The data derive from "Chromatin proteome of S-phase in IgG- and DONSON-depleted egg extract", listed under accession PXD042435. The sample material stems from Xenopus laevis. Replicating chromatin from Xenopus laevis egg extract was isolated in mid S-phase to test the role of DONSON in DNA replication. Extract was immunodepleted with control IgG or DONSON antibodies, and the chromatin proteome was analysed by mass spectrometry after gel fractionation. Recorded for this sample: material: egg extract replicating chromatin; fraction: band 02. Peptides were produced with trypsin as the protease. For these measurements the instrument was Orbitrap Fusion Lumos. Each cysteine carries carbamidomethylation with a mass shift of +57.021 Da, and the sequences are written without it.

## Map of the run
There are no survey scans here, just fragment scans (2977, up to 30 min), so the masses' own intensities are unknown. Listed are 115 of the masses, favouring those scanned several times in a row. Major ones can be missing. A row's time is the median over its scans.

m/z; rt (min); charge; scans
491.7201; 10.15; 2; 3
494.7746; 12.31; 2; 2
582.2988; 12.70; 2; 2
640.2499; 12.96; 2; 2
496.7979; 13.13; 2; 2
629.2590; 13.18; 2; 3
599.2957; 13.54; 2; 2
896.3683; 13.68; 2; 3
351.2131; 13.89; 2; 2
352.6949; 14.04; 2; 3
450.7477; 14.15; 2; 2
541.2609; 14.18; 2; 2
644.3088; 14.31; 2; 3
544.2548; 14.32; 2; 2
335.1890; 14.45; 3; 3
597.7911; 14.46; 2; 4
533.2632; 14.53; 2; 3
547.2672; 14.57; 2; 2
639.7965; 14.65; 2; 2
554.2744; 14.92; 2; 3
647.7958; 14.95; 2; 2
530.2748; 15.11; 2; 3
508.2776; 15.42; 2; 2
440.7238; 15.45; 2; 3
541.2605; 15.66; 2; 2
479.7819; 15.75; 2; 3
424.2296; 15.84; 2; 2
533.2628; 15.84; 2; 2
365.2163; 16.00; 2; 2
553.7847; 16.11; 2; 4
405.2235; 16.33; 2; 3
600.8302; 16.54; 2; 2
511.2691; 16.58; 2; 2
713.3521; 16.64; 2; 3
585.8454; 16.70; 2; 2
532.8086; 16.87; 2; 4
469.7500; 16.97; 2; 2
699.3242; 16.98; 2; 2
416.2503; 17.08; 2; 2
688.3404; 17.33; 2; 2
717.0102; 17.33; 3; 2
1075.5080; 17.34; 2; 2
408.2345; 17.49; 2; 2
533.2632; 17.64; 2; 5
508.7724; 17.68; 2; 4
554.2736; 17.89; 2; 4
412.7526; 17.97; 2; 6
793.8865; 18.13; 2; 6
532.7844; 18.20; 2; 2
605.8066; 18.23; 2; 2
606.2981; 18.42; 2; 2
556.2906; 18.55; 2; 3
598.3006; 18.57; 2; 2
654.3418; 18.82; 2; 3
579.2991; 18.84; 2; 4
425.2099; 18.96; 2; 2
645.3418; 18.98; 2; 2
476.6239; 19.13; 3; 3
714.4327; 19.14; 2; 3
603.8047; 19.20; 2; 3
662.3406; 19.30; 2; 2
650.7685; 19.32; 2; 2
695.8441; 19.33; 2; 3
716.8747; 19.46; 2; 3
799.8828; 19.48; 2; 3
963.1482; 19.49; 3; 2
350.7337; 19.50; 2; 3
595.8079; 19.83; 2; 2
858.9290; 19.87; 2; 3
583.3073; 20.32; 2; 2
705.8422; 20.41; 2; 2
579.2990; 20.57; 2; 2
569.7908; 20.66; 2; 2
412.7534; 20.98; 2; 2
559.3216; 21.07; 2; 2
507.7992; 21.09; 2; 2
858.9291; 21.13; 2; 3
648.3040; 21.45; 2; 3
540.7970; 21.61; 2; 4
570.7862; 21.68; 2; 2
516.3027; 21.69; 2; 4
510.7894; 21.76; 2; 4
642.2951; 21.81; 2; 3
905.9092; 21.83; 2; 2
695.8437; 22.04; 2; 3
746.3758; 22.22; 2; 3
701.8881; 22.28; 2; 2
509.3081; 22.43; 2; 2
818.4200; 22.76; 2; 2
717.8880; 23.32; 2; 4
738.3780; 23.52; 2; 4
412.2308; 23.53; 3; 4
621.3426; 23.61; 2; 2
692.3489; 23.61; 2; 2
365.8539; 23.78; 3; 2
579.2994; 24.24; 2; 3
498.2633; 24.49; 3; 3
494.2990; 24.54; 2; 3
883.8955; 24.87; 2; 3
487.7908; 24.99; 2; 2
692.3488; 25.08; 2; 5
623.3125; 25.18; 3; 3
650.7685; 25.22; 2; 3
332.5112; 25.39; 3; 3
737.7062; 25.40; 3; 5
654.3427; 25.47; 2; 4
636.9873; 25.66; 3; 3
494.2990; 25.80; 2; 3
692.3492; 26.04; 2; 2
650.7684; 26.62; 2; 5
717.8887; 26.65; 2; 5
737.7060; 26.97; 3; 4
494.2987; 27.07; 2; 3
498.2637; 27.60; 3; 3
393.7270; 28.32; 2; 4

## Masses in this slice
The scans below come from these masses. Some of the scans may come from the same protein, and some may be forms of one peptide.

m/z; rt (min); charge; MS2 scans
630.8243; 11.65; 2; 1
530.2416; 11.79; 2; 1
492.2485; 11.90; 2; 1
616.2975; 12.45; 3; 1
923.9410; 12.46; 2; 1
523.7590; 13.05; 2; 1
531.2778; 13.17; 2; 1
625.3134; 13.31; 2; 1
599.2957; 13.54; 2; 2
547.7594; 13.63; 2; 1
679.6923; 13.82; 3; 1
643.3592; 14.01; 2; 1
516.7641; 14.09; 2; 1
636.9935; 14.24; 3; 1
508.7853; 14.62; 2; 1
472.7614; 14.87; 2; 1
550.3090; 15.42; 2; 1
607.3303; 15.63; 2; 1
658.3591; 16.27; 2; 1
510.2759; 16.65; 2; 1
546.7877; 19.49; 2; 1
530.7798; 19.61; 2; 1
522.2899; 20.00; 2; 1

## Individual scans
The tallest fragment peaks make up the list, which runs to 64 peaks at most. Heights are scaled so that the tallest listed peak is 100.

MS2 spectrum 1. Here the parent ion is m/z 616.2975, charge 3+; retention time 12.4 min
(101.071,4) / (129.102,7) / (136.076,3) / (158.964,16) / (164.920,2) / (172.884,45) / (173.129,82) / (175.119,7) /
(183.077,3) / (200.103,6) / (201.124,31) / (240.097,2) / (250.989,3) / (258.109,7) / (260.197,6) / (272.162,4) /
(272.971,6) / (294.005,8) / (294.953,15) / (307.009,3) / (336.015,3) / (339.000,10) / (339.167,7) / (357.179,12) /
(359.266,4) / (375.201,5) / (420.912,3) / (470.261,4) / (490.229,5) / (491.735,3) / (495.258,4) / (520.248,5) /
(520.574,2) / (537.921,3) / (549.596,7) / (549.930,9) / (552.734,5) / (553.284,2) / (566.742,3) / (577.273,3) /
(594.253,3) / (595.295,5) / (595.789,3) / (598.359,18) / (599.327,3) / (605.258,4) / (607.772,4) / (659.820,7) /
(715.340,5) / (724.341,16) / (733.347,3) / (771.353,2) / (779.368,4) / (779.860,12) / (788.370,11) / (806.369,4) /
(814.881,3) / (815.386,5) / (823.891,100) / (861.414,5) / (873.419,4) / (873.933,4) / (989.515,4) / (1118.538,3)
Marked peaks: 823.89 is y14^2 | 173.13 is a2 | 201.12 is b2 | 724.34 is y12^2 | 779.86 is y13-17^2 | 788.37 is y13^2 | 549.93 is y14^3 13C | 659.82 is y11^2 | 175.12 is y1 | 258.11 is internal QE | 549.60 is y14^3 | 200.10 is internal AQ | 375.20 is y3 | 715.34 is y6-18 | 595.30 is y10^2 | 815.39 is y14-17^2 | 861.41 is y7 | 490.23 is y4 | 272.16 is b3 | 605.26 is y5 | 495.26 is y8^2 | 101.07 is imm(Q) | 779.37 is y13-18^2 | 989.52 is y8 | 873.42 is y15^2 | 733.35 is y6 | 814.88 is y14-18^2 | 1118.54 is y9 | 240.10 is internal QE-18
Putative IDs:
1. TVAQEEAEKQKDDAER - 99%
Source protein: Plectin isoform X1 (plec.S, A0A8J1L4U2)

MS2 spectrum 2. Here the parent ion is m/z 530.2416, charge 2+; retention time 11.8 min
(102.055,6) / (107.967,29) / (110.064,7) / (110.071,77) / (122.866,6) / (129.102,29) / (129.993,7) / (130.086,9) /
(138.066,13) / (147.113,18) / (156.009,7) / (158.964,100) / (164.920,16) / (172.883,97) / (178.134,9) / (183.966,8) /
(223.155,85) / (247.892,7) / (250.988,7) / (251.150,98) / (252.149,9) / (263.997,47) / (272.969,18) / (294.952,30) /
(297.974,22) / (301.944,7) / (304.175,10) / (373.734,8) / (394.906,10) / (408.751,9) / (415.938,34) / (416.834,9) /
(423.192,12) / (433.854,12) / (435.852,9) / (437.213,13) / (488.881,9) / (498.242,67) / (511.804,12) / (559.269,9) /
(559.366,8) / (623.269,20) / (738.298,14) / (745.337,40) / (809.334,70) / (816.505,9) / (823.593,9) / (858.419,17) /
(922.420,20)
Marked peaks: 251.15 is b2 | 223.16 is a2 | 110.07 is imm(H) | 809.33 is y7 | 498.24 is parent-64^2 | 745.34 is y7-64 | 129.10 is y1-18 | 623.27 is y5 | 922.42 is y8 | 147.11 is y1 | 858.42 is y8-64 | 738.30 is y6 | 437.21 is b4 | 423.19 is y3 | 304.18 is b3-18 | 130.09 is y1-17 | 559.27 is y5-64 | 102.06 is imm(E)
Putative IDs:
1. HLADAEM[+15.9949]EK - 99%
Source protein: Plectin isoform X1 (plec.S, A0A8J1L4U2)

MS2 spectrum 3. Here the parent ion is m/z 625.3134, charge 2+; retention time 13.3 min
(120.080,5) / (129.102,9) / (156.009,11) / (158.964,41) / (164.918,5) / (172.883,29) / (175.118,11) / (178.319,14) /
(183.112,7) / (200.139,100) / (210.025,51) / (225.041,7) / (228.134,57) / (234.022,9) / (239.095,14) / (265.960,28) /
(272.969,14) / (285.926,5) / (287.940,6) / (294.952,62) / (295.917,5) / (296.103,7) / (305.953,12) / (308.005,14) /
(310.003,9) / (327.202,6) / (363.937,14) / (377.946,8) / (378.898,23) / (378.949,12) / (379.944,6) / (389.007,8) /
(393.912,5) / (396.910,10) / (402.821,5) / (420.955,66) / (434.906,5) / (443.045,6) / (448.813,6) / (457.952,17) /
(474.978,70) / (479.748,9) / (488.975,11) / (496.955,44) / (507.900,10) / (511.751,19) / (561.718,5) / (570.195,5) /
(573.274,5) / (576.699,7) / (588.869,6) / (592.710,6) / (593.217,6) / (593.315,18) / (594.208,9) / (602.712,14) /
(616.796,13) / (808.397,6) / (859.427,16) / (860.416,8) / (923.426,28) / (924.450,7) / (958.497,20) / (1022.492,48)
Marked peaks: 200.14 is a2 | 228.13 is b2 | 1022.49 is y8 | 923.43 is y7 | 958.50 is y8-64 | 511.75 is y8^2 | 593.32 is parent-64^2 | 859.43 is y7-64 | 616.80 is parent-17^2 | 175.12 is y1 | 479.75 is y8-64^2 | 808.40 is y6 | 327.20 is b3
Putative IDs:
1. NIVDETM[+15.9949]KQR - 90%
Source protein: Plectin isoform X1 (plec.S, A0A8J1L4U2)

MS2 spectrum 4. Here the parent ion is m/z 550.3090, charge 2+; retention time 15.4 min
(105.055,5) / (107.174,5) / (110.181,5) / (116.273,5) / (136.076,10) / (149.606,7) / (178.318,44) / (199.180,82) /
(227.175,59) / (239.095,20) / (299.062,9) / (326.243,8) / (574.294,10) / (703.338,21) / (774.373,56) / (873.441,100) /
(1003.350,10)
Marked peaks: 873.44 is y8 | 199.18 is a2 | 227.18 is b2 | 774.37 is y7 | 703.34 is y6 | 574.29 is y5 | 326.24 is b3
Putative IDs:
1. IIVAEQEAAR - 90%
Source protein: Plectin isoform X1 (plec.S, A0A8J1L4U2)

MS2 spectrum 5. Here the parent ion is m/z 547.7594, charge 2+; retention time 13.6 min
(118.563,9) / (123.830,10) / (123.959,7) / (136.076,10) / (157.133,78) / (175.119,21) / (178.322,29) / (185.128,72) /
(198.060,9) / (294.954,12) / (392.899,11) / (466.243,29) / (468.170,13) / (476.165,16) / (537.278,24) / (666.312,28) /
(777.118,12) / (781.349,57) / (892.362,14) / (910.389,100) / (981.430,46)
Marked peaks: 910.39 is y7 | 157.13 is a2 | 185.13 is b2 | 781.35 is y6 | 981.43 is y8 | 466.24 is y3 | 537.28 is y4 | 175.12 is y1 | 136.08 is imm(Y)
Putative IDs:
1. LAEDEAYQR - 99%
Source protein: Plectin isoform X1 (plec.S, A0A8J1L4U2)

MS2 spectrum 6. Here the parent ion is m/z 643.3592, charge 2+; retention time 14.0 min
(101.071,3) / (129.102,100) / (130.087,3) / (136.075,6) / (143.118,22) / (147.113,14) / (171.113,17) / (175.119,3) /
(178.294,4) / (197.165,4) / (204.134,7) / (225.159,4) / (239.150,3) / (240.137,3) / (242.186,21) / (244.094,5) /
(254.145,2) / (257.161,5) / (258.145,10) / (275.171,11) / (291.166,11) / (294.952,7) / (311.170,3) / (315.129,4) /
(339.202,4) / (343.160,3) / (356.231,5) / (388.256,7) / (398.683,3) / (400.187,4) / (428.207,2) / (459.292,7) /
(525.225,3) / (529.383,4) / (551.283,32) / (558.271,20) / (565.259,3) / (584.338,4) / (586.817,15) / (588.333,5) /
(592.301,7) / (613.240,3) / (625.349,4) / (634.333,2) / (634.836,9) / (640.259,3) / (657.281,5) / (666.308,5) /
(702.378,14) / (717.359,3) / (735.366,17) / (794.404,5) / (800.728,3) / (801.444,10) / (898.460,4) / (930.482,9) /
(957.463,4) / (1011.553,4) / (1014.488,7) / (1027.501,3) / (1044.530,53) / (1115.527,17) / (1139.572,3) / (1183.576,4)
Marked peaks: 129.10 is y1-18 | 1044.53 is y9 | 242.19 is b2 | 586.82 is y10^2 | 147.11 is y1 | 702.38 is y6 | 275.17 is y2 | 801.44 is y7 | 258.15 is y2-17 | 930.48 is y8 | 459.29 is y4 | 388.26 is y3 | 257.16 is y2-18 | 588.33 is y5 | 356.23 is b3 | 1011.55 is b9 | 898.46 is b8 | 584.34 is b5 | 315.13 is internal NEA | 225.16 is b2-17 | 339.20 is b3-17 | 130.09 is y1-17 | 101.07 is imm(Q) | 1027.50 is y9-17 | 343.16 is internal NEV
Putative IDs:
1. LKNEVNEAIQK - 99%
Source protein: Plectin isoform X1 (plec.S, A0A8J1L4U2)

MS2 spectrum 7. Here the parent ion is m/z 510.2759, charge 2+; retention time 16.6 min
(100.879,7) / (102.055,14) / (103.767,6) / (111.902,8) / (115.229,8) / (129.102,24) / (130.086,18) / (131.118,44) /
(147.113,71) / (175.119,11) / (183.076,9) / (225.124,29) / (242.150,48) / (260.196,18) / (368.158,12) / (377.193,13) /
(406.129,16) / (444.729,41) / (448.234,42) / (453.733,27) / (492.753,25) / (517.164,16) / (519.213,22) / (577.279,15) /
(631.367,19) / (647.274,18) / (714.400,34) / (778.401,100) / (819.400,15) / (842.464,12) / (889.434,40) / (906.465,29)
Marked peaks: 778.40 is y6 | 147.11 is y1 | 242.15 is b2 | 444.73 is y7-18^2 | 889.43 is y7-17 | 714.40 is y6-64 | 225.12 is b2-17 | 906.47 is y7 | 453.73 is y7^2 | 129.10 is y1-18 | 519.21 is internal M[+15.9949]EEL | 631.37 is y5 | 260.20 is y2 | 130.09 is y1-17 | 647.27 is b5 | 406.13 is internal M[+15.9949]EE | 102.06 is imm(E) | 842.46 is y7-64
Putative IDs:
1. IQM[+15.9949]EELIK - 99%
Source protein: Plectin isoform X1 (plec.S, A0A8J1L4U2)

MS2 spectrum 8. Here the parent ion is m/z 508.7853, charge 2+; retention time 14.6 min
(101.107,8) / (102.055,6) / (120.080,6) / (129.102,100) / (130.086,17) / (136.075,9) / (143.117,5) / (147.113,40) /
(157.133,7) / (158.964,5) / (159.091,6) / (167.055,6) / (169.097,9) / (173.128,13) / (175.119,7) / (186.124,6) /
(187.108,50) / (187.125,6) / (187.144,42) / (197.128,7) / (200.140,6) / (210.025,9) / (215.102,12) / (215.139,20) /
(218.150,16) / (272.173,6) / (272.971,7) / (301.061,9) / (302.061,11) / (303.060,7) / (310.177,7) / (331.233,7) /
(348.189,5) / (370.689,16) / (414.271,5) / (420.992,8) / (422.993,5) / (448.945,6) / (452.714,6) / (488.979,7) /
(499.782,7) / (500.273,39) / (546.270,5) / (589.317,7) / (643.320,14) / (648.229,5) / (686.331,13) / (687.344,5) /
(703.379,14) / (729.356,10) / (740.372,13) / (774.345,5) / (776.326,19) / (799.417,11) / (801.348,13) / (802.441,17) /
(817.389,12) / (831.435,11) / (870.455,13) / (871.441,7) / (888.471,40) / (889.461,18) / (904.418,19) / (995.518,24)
Marked peaks: 129.10 is y1-18 | 888.47 is y8 | 147.11 is y1 | 500.27 is parent-17^2 | 130.09 is y1-17 | 218.15 is y2 | 686.33 is b6 | 870.46 is b8 | 799.42 is b7 | 831.44 is y7 | 169.10 is b2-17 | 101.11 is a1 | 331.23 is y3 | 589.32 is y5 | 871.44 is y8-17 | 499.78 is parent-18^2 | 200.14 is y2-18 | 186.12 is b2 | 102.06 is imm(E)
Putative IDs:
1. KGLEEELAK - 99%
Source protein: Plectin isoform X1 (plec.S, A0A8J1L4U2)

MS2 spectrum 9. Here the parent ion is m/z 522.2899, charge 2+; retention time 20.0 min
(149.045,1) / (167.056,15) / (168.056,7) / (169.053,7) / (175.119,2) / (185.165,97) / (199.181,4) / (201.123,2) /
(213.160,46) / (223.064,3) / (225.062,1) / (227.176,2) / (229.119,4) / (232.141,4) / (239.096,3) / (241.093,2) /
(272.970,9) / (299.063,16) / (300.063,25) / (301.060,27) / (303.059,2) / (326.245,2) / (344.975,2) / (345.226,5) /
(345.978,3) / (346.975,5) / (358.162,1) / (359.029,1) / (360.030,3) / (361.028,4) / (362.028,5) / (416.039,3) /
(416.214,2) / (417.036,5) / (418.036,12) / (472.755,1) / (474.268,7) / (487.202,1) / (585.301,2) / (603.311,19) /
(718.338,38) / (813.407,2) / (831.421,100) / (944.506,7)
Marked peaks: 831.42 is y7 | 185.17 is a2 | 213.16 is b2 | 718.34 is y6 | 603.31 is y5 | 944.51 is y8 | 474.27 is y4 | 345.23 is y3 | 229.12 is internal LD | 199.18 is internal IL-28 | 232.14 is y2 | 201.12 is internal LD-28 | 175.12 is y1 | 416.21 is y7^2 | 227.18 is internal IL | 326.25 is b3 | 813.41 is y7-18 | 585.30 is y5-18 | 487.20 is internal LDEE | 472.76 is y8^2 | 358.16 is internal LDE
Putative IDs:
1. VILDEELGR - 99%
Source protein: Plectin isoform X1 (plec.S, A0A8J1L4U2)

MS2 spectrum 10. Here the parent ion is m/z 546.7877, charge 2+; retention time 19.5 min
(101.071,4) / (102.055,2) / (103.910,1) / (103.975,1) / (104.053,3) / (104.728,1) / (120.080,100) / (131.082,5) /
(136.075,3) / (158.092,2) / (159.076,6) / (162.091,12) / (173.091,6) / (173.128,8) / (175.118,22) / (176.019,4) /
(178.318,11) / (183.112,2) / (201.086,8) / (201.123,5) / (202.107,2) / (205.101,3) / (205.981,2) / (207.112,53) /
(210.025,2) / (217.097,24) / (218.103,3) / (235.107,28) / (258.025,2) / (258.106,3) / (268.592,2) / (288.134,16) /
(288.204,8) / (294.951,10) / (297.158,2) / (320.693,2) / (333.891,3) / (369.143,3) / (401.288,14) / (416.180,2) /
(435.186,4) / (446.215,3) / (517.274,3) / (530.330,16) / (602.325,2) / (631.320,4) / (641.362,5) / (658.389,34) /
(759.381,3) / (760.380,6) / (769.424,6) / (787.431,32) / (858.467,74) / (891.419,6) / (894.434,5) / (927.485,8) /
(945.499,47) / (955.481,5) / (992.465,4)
Marked peaks: 120.08 is imm(F) | 858.47 is y7 | 207.11 is a2 | 945.50 is y8 | 658.39 is y5 | 787.43 is y6 | 235.11 is b2 | 217.10 is b2-18 | 175.12 is y1 | 530.33 is y4 | 288.13 is b3-18 | 401.29 is y3 | 288.20 is y2 | 927.49 is y8-18 | 201.09 is internal AE | 769.42 is y6-18 | 159.08 is internal SA | 173.09 is internal AE-28 | 641.36 is y5-17 | 131.08 is internal SA-28 | 435.19 is b4 | 101.07 is imm(Q) | 258.11 is internal EQ | 416.18 is internal SAEQ | 320.69 is y5-18^2 | 158.09 is y1-17 | 102.06 is imm(E)
Putative IDs:
1. FSAEQELIR - 99%
Source protein: Plectin isoform X1 (plec.S, A0A8J1L4U2)

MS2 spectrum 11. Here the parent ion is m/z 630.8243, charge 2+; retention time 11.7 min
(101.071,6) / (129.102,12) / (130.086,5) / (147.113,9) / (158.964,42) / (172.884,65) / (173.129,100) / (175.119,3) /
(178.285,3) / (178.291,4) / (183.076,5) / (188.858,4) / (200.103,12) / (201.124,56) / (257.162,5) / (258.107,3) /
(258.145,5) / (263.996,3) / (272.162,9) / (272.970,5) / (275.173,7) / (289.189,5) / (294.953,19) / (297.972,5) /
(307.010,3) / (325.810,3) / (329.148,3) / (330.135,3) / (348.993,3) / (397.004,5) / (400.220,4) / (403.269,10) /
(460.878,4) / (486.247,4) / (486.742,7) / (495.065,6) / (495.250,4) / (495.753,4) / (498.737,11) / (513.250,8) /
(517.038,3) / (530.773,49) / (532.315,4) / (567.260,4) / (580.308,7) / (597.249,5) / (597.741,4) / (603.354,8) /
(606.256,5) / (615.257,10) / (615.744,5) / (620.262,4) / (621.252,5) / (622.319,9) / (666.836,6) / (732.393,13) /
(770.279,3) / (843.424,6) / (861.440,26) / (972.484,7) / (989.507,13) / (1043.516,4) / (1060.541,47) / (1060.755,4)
Compared with scan 1, the neutral mass is about 586.24 Da lighter. Recurring here: that scan's b2 and b3. Moved by the same mass, divided by the ion's charge: scan 1's y6 to 147.11 (y1 here), y7 to 275.17 (y2 here), y8 to 403.27 (y3 here), y9 to 532.32 (y4 here), y13^2 to 495.25 (y8^2 here).
Marked peaks: 173.13 is a2 | 201.12 is b2 | 530.77 is y9^2 | 1060.54 is y9 | 861.44 is y7 | 732.39 is y6 | 989.51 is y8 | 200.10 is internal AQ | 129.10 is y1-18 | 403.27 is y3 | 147.11 is y1 | 272.16 is b3 | 622.32 is parent-17^2 | 603.35 is y5 | 972.48 is y8-17 | 486.74 is y8-17^2 | 580.31 is y10^2 | 275.17 is y2 | 843.42 is y7-18 | 101.07 is imm(Q) | 258.15 is y2-17 | 257.16 is y2-18 | 130.09 is y1-17 | 400.22 is b4 | 495.75 is y8^2 13C | 495.25 is y8^2 | 532.32 is y4 | 486.25 is y8-18^2 | 1043.52 is y9-17 | 329.15 is internal AQE
Putative IDs:
1. TVAQEEAEKQK - 99%
Source protein: Plectin isoform X1 (plec.S, A0A8J1L4U2)

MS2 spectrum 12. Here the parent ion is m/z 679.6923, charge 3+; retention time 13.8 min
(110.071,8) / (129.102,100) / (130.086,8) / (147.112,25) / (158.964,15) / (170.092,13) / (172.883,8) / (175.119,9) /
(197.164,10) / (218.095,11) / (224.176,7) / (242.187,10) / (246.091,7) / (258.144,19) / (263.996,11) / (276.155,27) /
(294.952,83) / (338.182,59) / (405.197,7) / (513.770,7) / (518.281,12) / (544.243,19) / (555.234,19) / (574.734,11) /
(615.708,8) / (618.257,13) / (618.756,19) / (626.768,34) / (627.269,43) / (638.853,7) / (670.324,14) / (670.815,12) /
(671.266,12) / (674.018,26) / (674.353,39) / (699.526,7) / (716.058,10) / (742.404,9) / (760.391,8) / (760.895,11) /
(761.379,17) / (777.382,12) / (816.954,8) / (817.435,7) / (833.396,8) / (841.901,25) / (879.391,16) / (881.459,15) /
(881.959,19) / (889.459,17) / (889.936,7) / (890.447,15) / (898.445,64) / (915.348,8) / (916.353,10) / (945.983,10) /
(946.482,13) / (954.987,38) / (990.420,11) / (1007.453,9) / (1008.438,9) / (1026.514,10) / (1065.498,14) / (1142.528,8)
Marked peaks: 129.10 is y1-18 | 898.45 is y15^2 | 674.35 is parent-17^3 13C | 954.99 is y16^2 | 276.16 is y2 | 674.02 is parent-17^3 | 841.90 is y14^2 | 147.11 is y1 | 258.14 is y2-18 | 881.96 is b15^2 13C | 889.46 is y7 | 761.38 is y6 | 881.46 is b15^2 | 946.48 is y16-17^2 | 777.38 is y13^2 | 518.28 is y4 | 760.90 is b13^2 13C | 242.19 is b2 | 1026.51 is y8 | 945.98 is b16^2 | 833.40 is y14-17^2 | 760.39 is b13^2 | 110.07 is imm(H) | 130.09 is y1-17 | 224.18 is b2-18 | 513.77 is y8^2 | 889.94 is y15-17^2 | 405.20 is y3 | 638.85 is b11^2
Putative IDs:
1. KLLEEQAAQHKQDIEEK - 99%
Source protein: Plectin isoform X1 (plec.S, A0A8J1L4U2)

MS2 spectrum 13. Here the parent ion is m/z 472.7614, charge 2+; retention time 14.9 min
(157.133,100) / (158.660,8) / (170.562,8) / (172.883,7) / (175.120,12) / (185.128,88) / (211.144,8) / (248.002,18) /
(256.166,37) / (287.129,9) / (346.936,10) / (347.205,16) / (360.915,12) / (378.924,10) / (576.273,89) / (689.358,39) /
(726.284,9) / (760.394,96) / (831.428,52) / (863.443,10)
Marked peaks: 157.13 is a2 | 760.39 is y7 | 576.27 is y5 | 185.13 is b2 | 831.43 is y8 | 689.36 is y6 | 256.17 is b3 | 347.21 is y3 | 175.12 is y1
Putative IDs:
1. LAAINDATR - 95%
Source protein: Plectin isoform X1 (plec.S, A0A8J1L4U2)

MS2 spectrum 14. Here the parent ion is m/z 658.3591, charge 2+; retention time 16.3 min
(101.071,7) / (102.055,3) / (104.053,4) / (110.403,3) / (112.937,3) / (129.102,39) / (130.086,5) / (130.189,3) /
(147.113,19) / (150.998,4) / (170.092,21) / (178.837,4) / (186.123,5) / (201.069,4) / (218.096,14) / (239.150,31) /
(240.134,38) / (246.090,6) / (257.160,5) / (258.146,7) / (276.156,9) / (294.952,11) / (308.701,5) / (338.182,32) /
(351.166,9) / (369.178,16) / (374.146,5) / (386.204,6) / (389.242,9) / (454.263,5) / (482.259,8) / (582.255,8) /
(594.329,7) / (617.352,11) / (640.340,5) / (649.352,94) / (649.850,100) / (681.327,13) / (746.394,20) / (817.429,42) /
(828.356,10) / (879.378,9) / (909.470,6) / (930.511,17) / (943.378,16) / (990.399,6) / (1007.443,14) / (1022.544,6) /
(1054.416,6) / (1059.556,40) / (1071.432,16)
Marked peaks: 649.85 is parent-17^2 | 649.35 is parent-18^2 | 817.43 is y7 | 1059.56 is y9 | 129.10 is y1-18 | 240.13 is b2-17 | 239.15 is b2-18 | 746.39 is y6 | 147.11 is y1 | 930.51 is y8 | 369.18 is b3-17 | 617.35 is y5 | 389.24 is y3 | 276.16 is y2 | 482.26 is b4-17 | 258.15 is y2-18 | 101.07 is a1 | 594.33 is y10^2 | 1022.54 is b9-18 | 386.20 is b3 | 909.47 is b8-18 | 130.09 is y1-17 | 257.16 is b2 | 102.06 is imm(E)
Putative IDs:
1. QKELAEVELEK - 99%
Source protein: Plectin isoform X1 (plec.S, A0A8J1L4U2)
Probably co-isolated: NMQDM[+15.9949]VEDYR [z=2] - 246.09 is b2 | 338.18 is y2 | 374.15 is b3 | 582.26 is y4 | 828.36 is y6 | 943.38 is y7

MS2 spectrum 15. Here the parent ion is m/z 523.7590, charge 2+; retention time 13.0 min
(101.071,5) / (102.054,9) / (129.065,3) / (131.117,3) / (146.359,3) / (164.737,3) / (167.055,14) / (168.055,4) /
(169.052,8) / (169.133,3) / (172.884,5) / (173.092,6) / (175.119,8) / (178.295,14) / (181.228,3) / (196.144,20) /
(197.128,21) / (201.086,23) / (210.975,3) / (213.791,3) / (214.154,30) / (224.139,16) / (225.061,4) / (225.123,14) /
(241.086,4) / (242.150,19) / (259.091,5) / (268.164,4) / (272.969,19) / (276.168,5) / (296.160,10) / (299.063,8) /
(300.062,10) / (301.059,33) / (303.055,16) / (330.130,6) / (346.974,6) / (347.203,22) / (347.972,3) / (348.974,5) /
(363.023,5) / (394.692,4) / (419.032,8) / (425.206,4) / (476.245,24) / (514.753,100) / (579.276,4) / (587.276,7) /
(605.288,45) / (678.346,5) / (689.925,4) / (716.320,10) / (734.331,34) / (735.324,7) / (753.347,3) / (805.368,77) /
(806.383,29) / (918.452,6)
Marked peaks: 514.75 is parent-18^2 | 805.37 is y7 | 605.29 is y5 | 734.33 is y6 | 214.15 is a2 | 476.25 is y4 | 201.09 is internal AE | 347.20 is y3 | 242.15 is b2 | 224.14 is b2-18 | 225.12 is b2-17 | 296.16 is b3-17 | 716.32 is y6-18 | 102.05 is imm(E) | 175.12 is y1 | 587.28 is y5-18 | 918.45 is y8 | 173.09 is internal AT | 330.13 is internal AEE | 101.07 is a1 | 259.09 is internal EE | 276.17 is y2 | 425.21 is b4-17 | 753.35 is b7-18
Putative IDs:
1. QLAEEEATR - 99%
Source protein: Plectin isoform X1 (plec.S, A0A8J1L4U2)

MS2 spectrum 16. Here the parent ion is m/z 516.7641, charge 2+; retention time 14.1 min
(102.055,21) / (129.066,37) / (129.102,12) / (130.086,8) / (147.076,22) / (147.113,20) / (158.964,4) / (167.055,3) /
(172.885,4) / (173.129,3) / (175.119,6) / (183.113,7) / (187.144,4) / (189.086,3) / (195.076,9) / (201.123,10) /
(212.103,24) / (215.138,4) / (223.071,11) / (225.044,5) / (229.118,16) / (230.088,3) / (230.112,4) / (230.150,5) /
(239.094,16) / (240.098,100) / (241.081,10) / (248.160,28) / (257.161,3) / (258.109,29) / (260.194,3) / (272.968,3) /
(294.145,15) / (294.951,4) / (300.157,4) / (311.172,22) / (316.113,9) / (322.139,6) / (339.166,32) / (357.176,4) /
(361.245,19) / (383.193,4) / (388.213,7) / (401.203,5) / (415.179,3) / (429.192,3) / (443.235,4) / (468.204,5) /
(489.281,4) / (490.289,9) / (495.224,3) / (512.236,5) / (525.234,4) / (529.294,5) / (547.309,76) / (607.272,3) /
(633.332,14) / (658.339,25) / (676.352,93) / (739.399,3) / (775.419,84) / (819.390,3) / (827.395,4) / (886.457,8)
Marked peaks: 240.10 is b2-18 | 676.35 is y6 | 775.42 is y7 | 547.31 is y5 | 339.17 is b3-18 | 258.11 is b2 | 248.16 is y2 | 658.34 is y6-18 | 102.06 is a1 | 147.11 is y1 | 361.25 is y3 | 229.12 is internal VE | 129.10 is y1-18 | 241.08 is b2-17 | 201.12 is internal VE-28 | 316.11 is internal EGE | 490.29 is y4 | 130.09 is y1-17 | 886.46 is y8-17 | 388.21 is y7^2 | 230.15 is y2-18 | 401.20 is internal GELT | 529.29 is y5-18 | 215.14 is internal LT | 443.24 is y8-18^2 | 525.23 is b5-18 | 230.11 is a2 | 187.14 is internal LT-28 | 300.16 is internal GEL | 357.18 is b3
Putative IDs:
1. EQVEGELTK - 99%
Source protein: Plectin isoform X1 (plec.S, A0A8J1L4U2)

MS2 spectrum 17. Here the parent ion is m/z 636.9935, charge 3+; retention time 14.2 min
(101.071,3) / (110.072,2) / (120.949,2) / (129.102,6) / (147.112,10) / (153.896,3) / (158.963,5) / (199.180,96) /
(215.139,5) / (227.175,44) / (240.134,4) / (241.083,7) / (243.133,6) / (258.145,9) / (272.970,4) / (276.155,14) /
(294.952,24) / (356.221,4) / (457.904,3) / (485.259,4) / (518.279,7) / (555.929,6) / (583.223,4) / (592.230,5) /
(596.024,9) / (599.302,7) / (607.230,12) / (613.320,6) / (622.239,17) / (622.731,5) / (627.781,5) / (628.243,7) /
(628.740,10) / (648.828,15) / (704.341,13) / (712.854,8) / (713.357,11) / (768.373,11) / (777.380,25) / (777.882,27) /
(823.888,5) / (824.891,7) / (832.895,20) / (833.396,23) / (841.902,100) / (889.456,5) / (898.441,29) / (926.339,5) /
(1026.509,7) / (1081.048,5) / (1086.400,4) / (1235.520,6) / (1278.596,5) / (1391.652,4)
Relative to scan 12, the neutral mass is about 128.10 Da lighter. Shared peaks include that scan's y1, y2, y4, y7, y8, y13^2, y14^2 and y15^2.
Marked peaks: 841.90 is y14^2 | 199.18 is a2 | 227.18 is b2 | 898.44 is y15^2 | 777.88 is y13^2 13C | 777.38 is y13^2 | 833.40 is y14-17^2 | 832.90 is y14-18^2 | 648.83 is y11^2 | 276.16 is y2 | 704.34 is y12-17^2 | 768.37 is y13-18^2 | 713.36 is y12^2 13C | 147.11 is y1 | 258.15 is y2-18 | 712.85 is y12^2 | 518.28 is y4 | 1026.51 is y8 | 243.13 is internal LE | 613.32 is b5 | 129.10 is y1-18 | 889.46 is y7 | 215.14 is internal LE-28 | 356.22 is b3 | 485.26 is b4 | 101.07 is imm(Q) | 110.07 is imm(H)
Putative IDs:
1. LLEEQAAQHKQDIEEK - 99%
Source protein: Plectin isoform X1 (plec.S, A0A8J1L4U2)

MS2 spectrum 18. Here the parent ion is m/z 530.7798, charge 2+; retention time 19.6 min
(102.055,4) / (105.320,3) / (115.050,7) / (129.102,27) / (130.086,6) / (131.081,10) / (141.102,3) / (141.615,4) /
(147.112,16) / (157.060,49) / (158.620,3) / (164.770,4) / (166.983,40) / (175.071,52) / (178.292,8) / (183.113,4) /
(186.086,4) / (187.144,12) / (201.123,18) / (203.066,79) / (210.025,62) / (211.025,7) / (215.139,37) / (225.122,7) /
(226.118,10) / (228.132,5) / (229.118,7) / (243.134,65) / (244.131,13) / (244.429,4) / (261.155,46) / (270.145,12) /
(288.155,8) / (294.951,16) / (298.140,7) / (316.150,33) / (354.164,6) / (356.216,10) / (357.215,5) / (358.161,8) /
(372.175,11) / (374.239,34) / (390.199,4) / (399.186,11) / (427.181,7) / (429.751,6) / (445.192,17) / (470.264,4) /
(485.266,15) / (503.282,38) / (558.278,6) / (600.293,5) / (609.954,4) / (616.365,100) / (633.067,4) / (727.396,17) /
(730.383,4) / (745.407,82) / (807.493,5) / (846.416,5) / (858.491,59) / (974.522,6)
Marked peaks: 616.37 is y5 | 745.41 is y6 | 203.07 is b2 | 243.13 is internal LE | 858.49 is y7 | 175.07 is a2 | 261.16 is y2 | 503.28 is y4 | 215.14 is internal LE-28 | 374.24 is y3 | 316.15 is b3 | 129.10 is y1-18 | 201.12 is internal DL-28 | 445.19 is b4 | 727.40 is y6-18 | 147.11 is y1 | 485.27 is y4-18 | 244.13 is y2-17 | 372.18 is internal ELE | 356.22 is internal LEL | 288.16 is a3 | 358.16 is internal DLE | 427.18 is b4-18 | 298.14 is b3-18 | 225.12 is internal LE-18 | 229.12 is internal DL | 354.16 is internal ELE-18 | 130.09 is y1-17 | 429.75 is y7^2 | 558.28 is b5 | 357.22 is y3-17 | 228.13 is internal LN | 102.06 is imm(E)
Putative IDs:
1. SDLELELNK - 99%
Source protein: Plectin isoform X1 (plec.S, A0A8J1L4U2)

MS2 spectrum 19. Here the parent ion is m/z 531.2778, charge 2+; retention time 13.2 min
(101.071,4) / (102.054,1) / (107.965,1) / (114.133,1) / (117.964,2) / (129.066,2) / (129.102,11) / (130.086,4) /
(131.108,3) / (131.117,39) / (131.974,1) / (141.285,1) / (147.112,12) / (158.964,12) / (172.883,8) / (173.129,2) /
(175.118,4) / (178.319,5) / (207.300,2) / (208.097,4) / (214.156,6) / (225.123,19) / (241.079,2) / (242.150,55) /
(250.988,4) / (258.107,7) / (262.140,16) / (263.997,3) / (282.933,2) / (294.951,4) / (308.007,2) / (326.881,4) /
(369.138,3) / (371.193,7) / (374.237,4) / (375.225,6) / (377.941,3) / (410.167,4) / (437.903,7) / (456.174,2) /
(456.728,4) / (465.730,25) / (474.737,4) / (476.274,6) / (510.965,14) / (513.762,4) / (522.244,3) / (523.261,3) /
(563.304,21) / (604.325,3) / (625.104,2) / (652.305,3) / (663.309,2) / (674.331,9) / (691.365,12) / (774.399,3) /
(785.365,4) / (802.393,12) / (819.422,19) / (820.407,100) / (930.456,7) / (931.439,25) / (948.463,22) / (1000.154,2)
Marked peaks: 820.41 is y7 | 242.15 is b2 | 465.73 is y8-18^2 | 931.44 is y8-17 | 948.46 is y8 | 563.30 is y5 | 225.12 is b2-17 | 262.14 is y2 | 147.11 is y1 | 691.37 is y6 | 802.39 is y7-18 | 129.10 is y1-18 | 674.33 is y6-17 | 258.11 is internal QE | 371.19 is b3 | 930.46 is y8-18 | 375.23 is y3 | 476.27 is y4 | 214.16 is a2 | 130.09 is y1-17 | 101.07 is imm(Q) | 474.74 is y8^2 | 102.05 is imm(E)
Putative IDs:
1. IQEQSTLDK - 99%
Source protein: Plectin isoform X1 (plec.S, A0A8J1L4U2)

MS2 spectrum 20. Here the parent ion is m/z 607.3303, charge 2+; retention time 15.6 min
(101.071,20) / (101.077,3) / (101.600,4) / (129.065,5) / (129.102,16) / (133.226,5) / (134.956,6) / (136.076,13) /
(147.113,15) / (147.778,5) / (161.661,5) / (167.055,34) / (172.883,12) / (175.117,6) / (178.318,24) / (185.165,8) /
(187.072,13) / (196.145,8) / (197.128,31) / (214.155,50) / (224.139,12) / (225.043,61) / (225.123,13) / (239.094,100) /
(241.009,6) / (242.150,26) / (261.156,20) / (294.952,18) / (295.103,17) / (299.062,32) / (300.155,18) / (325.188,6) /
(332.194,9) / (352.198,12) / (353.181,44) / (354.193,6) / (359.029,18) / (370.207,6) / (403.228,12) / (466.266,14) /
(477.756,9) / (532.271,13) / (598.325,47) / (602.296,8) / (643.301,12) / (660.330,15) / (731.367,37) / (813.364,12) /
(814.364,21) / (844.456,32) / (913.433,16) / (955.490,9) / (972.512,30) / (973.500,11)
Marked peaks: 214.16 is a2 | 598.33 is parent-18^2 | 353.18 is b3-17 | 731.37 is y7 | 844.46 is y8 | 972.51 is y9 | 242.15 is b2 | 101.07 is a1 | 261.16 is y2 | 129.10 is y1-18 | 660.33 is y6 | 147.11 is y1 | 466.27 is b4-17 | 532.27 is y5 | 225.12 is b2-17 | 643.30 is y6-17 | 403.23 is y4 | 352.20 is b3-18 | 224.14 is b2-18 | 477.76 is y9-18^2 | 332.19 is y3 | 955.49 is y9-17 | 370.21 is b3
Putative IDs:
1. QIQLAQEAANK - 99%
Source protein: Plectin isoform X1 (plec.S, A0A8J1L4U2)

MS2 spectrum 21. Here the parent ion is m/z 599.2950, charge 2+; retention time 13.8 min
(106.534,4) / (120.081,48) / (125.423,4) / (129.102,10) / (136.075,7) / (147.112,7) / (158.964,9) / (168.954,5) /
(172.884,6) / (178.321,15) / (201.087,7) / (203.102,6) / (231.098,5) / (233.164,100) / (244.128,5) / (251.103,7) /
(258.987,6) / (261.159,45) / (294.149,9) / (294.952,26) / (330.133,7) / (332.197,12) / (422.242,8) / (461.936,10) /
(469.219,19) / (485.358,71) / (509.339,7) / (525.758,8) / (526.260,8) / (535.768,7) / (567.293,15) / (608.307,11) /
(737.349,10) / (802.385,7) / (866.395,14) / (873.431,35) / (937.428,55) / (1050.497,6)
Marked peaks: 233.16 is a2 | 937.43 is y8 | 120.08 is imm(F) | 261.16 is b2 | 873.43 is y8-64 | 469.22 is y8^2 | 567.29 is parent-64^2 | 866.40 is y7 | 332.20 is b3 | 608.31 is y5 | 129.10 is y1-18 | 737.35 is y6 | 294.15 is y2 | 526.26 is y9^2 13C | 525.76 is y9^2 | 422.24 is y3 | 201.09 is internal AE | 147.11 is y1 | 244.13 is internal DK
Putative IDs:
1. FLAEEADKM[+15.9949]K - 99%
Source protein: Plectin isoform X1 (plec.S, A0A8J1L4U2)

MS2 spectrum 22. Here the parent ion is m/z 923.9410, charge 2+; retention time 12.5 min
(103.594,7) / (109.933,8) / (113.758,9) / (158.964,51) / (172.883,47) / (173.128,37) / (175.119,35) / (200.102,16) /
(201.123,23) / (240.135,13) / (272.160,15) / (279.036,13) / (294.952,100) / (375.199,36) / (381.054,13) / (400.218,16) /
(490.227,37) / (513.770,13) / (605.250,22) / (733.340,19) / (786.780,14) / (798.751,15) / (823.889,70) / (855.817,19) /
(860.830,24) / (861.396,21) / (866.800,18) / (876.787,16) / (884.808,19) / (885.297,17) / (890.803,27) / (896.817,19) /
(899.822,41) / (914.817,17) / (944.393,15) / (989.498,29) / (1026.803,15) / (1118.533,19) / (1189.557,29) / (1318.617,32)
Same neutral mass as scan 1, in a different charge state and at about the same time. Recurring here: scan 1's y3, y4, y5, y6, y7, y8, y9 and y14^2.
Marked peaks: 823.89 is y14^2 | 490.23 is y4 | 173.13 is a2 | 375.20 is y3 | 175.12 is y1 | 1318.62 is y11 | 989.50 is y8 | 201.12 is b2 | 605.25 is y5 | 861.40 is y7 | 1118.53 is y9 | 733.34 is y6 | 400.22 is b4 | 200.10 is internal AQ | 272.16 is b3
Putative IDs:
1. TVAQEEAEKQKDDAER - 99%
Source protein: Plectin isoform X1 (plec.S, A0A8J1L4U2)

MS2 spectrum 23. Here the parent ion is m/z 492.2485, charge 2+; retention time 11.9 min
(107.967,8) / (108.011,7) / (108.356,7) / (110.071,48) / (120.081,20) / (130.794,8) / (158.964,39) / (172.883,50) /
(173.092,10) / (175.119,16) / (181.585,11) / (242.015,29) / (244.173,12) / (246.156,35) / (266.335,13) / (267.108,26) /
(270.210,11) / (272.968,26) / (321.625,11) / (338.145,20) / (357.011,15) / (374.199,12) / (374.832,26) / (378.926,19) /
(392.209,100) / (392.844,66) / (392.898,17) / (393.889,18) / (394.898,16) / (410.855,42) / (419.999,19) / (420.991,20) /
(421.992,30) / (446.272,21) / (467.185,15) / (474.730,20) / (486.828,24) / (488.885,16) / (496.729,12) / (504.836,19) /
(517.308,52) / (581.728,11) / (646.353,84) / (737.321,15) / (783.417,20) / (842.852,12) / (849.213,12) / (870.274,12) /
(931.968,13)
Marked peaks: 392.21 is y7^2 | 646.35 is y6 | 517.31 is y5 | 110.07 is imm(H) | 446.27 is y4 | 338.15 is b3 | 783.42 is y7 | 175.12 is y1 | 467.19 is b4 | 173.09 is a2
Putative IDs:
1. AEHEAALSR - 99%
Source protein: Plectin isoform X1 (plec.S, A0A8J1L4U2)

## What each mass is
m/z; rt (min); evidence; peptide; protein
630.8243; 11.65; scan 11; TVAQEEAEKQK; plec.S
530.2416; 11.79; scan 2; HLADAEM[+15.9949]EK; plec.S
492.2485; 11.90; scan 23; AEHEAALSR; plec.S
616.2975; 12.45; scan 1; TVAQEEAEKQKDDAER; plec.S
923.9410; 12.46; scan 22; TVAQEEAEKQKDDAER; plec.S
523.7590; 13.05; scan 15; QLAEEEATR; plec.S
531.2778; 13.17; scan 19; IQEQSTLDK; plec.S
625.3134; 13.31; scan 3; NIVDETM[+15.9949]KQR; plec.S
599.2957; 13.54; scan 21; FLAEEADKM[+15.9949]K; plec.S
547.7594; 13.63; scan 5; LAEDEAYQR; plec.S
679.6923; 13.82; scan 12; KLLEEQAAQHKQDIEEK; plec.S
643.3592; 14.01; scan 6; LKNEVNEAIQK; plec.S
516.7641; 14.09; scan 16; EQVEGELTK; plec.S
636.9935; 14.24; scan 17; LLEEQAAQHKQDIEEK; plec.S
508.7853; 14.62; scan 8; KGLEEELAK; plec.S
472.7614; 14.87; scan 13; LAAINDATR; plec.S
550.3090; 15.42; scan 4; IIVAEQEAAR; plec.S
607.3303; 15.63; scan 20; QIQLAQEAANK; plec.S
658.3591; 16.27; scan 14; QKELAEVELEK; plec.S
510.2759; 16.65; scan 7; IQM[+15.9949]EELIK; plec.S
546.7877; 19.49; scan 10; FSAEQELIR; plec.S
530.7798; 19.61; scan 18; SDLELELNK; plec.S
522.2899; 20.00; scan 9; VILDEELGR; plec.S

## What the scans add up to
- Scans 1, 2, 3, 4, 5, 6, 7, 8, 9, 10, 11, 12, 13, 14, 15, 16, 17, 18, 19, 20, 21, 22 and 23: 22 peptides of Plectin isoform X1 (plec.S, A0A8J1L4U2). These scans cover residues 2494-2509, 2524-2534, 2547-2555, 2577-2587, 2589-2597, 2656-2664, 2677-2685, 2707-2732, 2749-2758, 2780-2788, 2831-2840, 2873-2883, 2908-2916, 2938-2946, 2999-3007, 3020-3028, 3041-3049, 3073-3080 and 3103-3112 of its 5414 residues.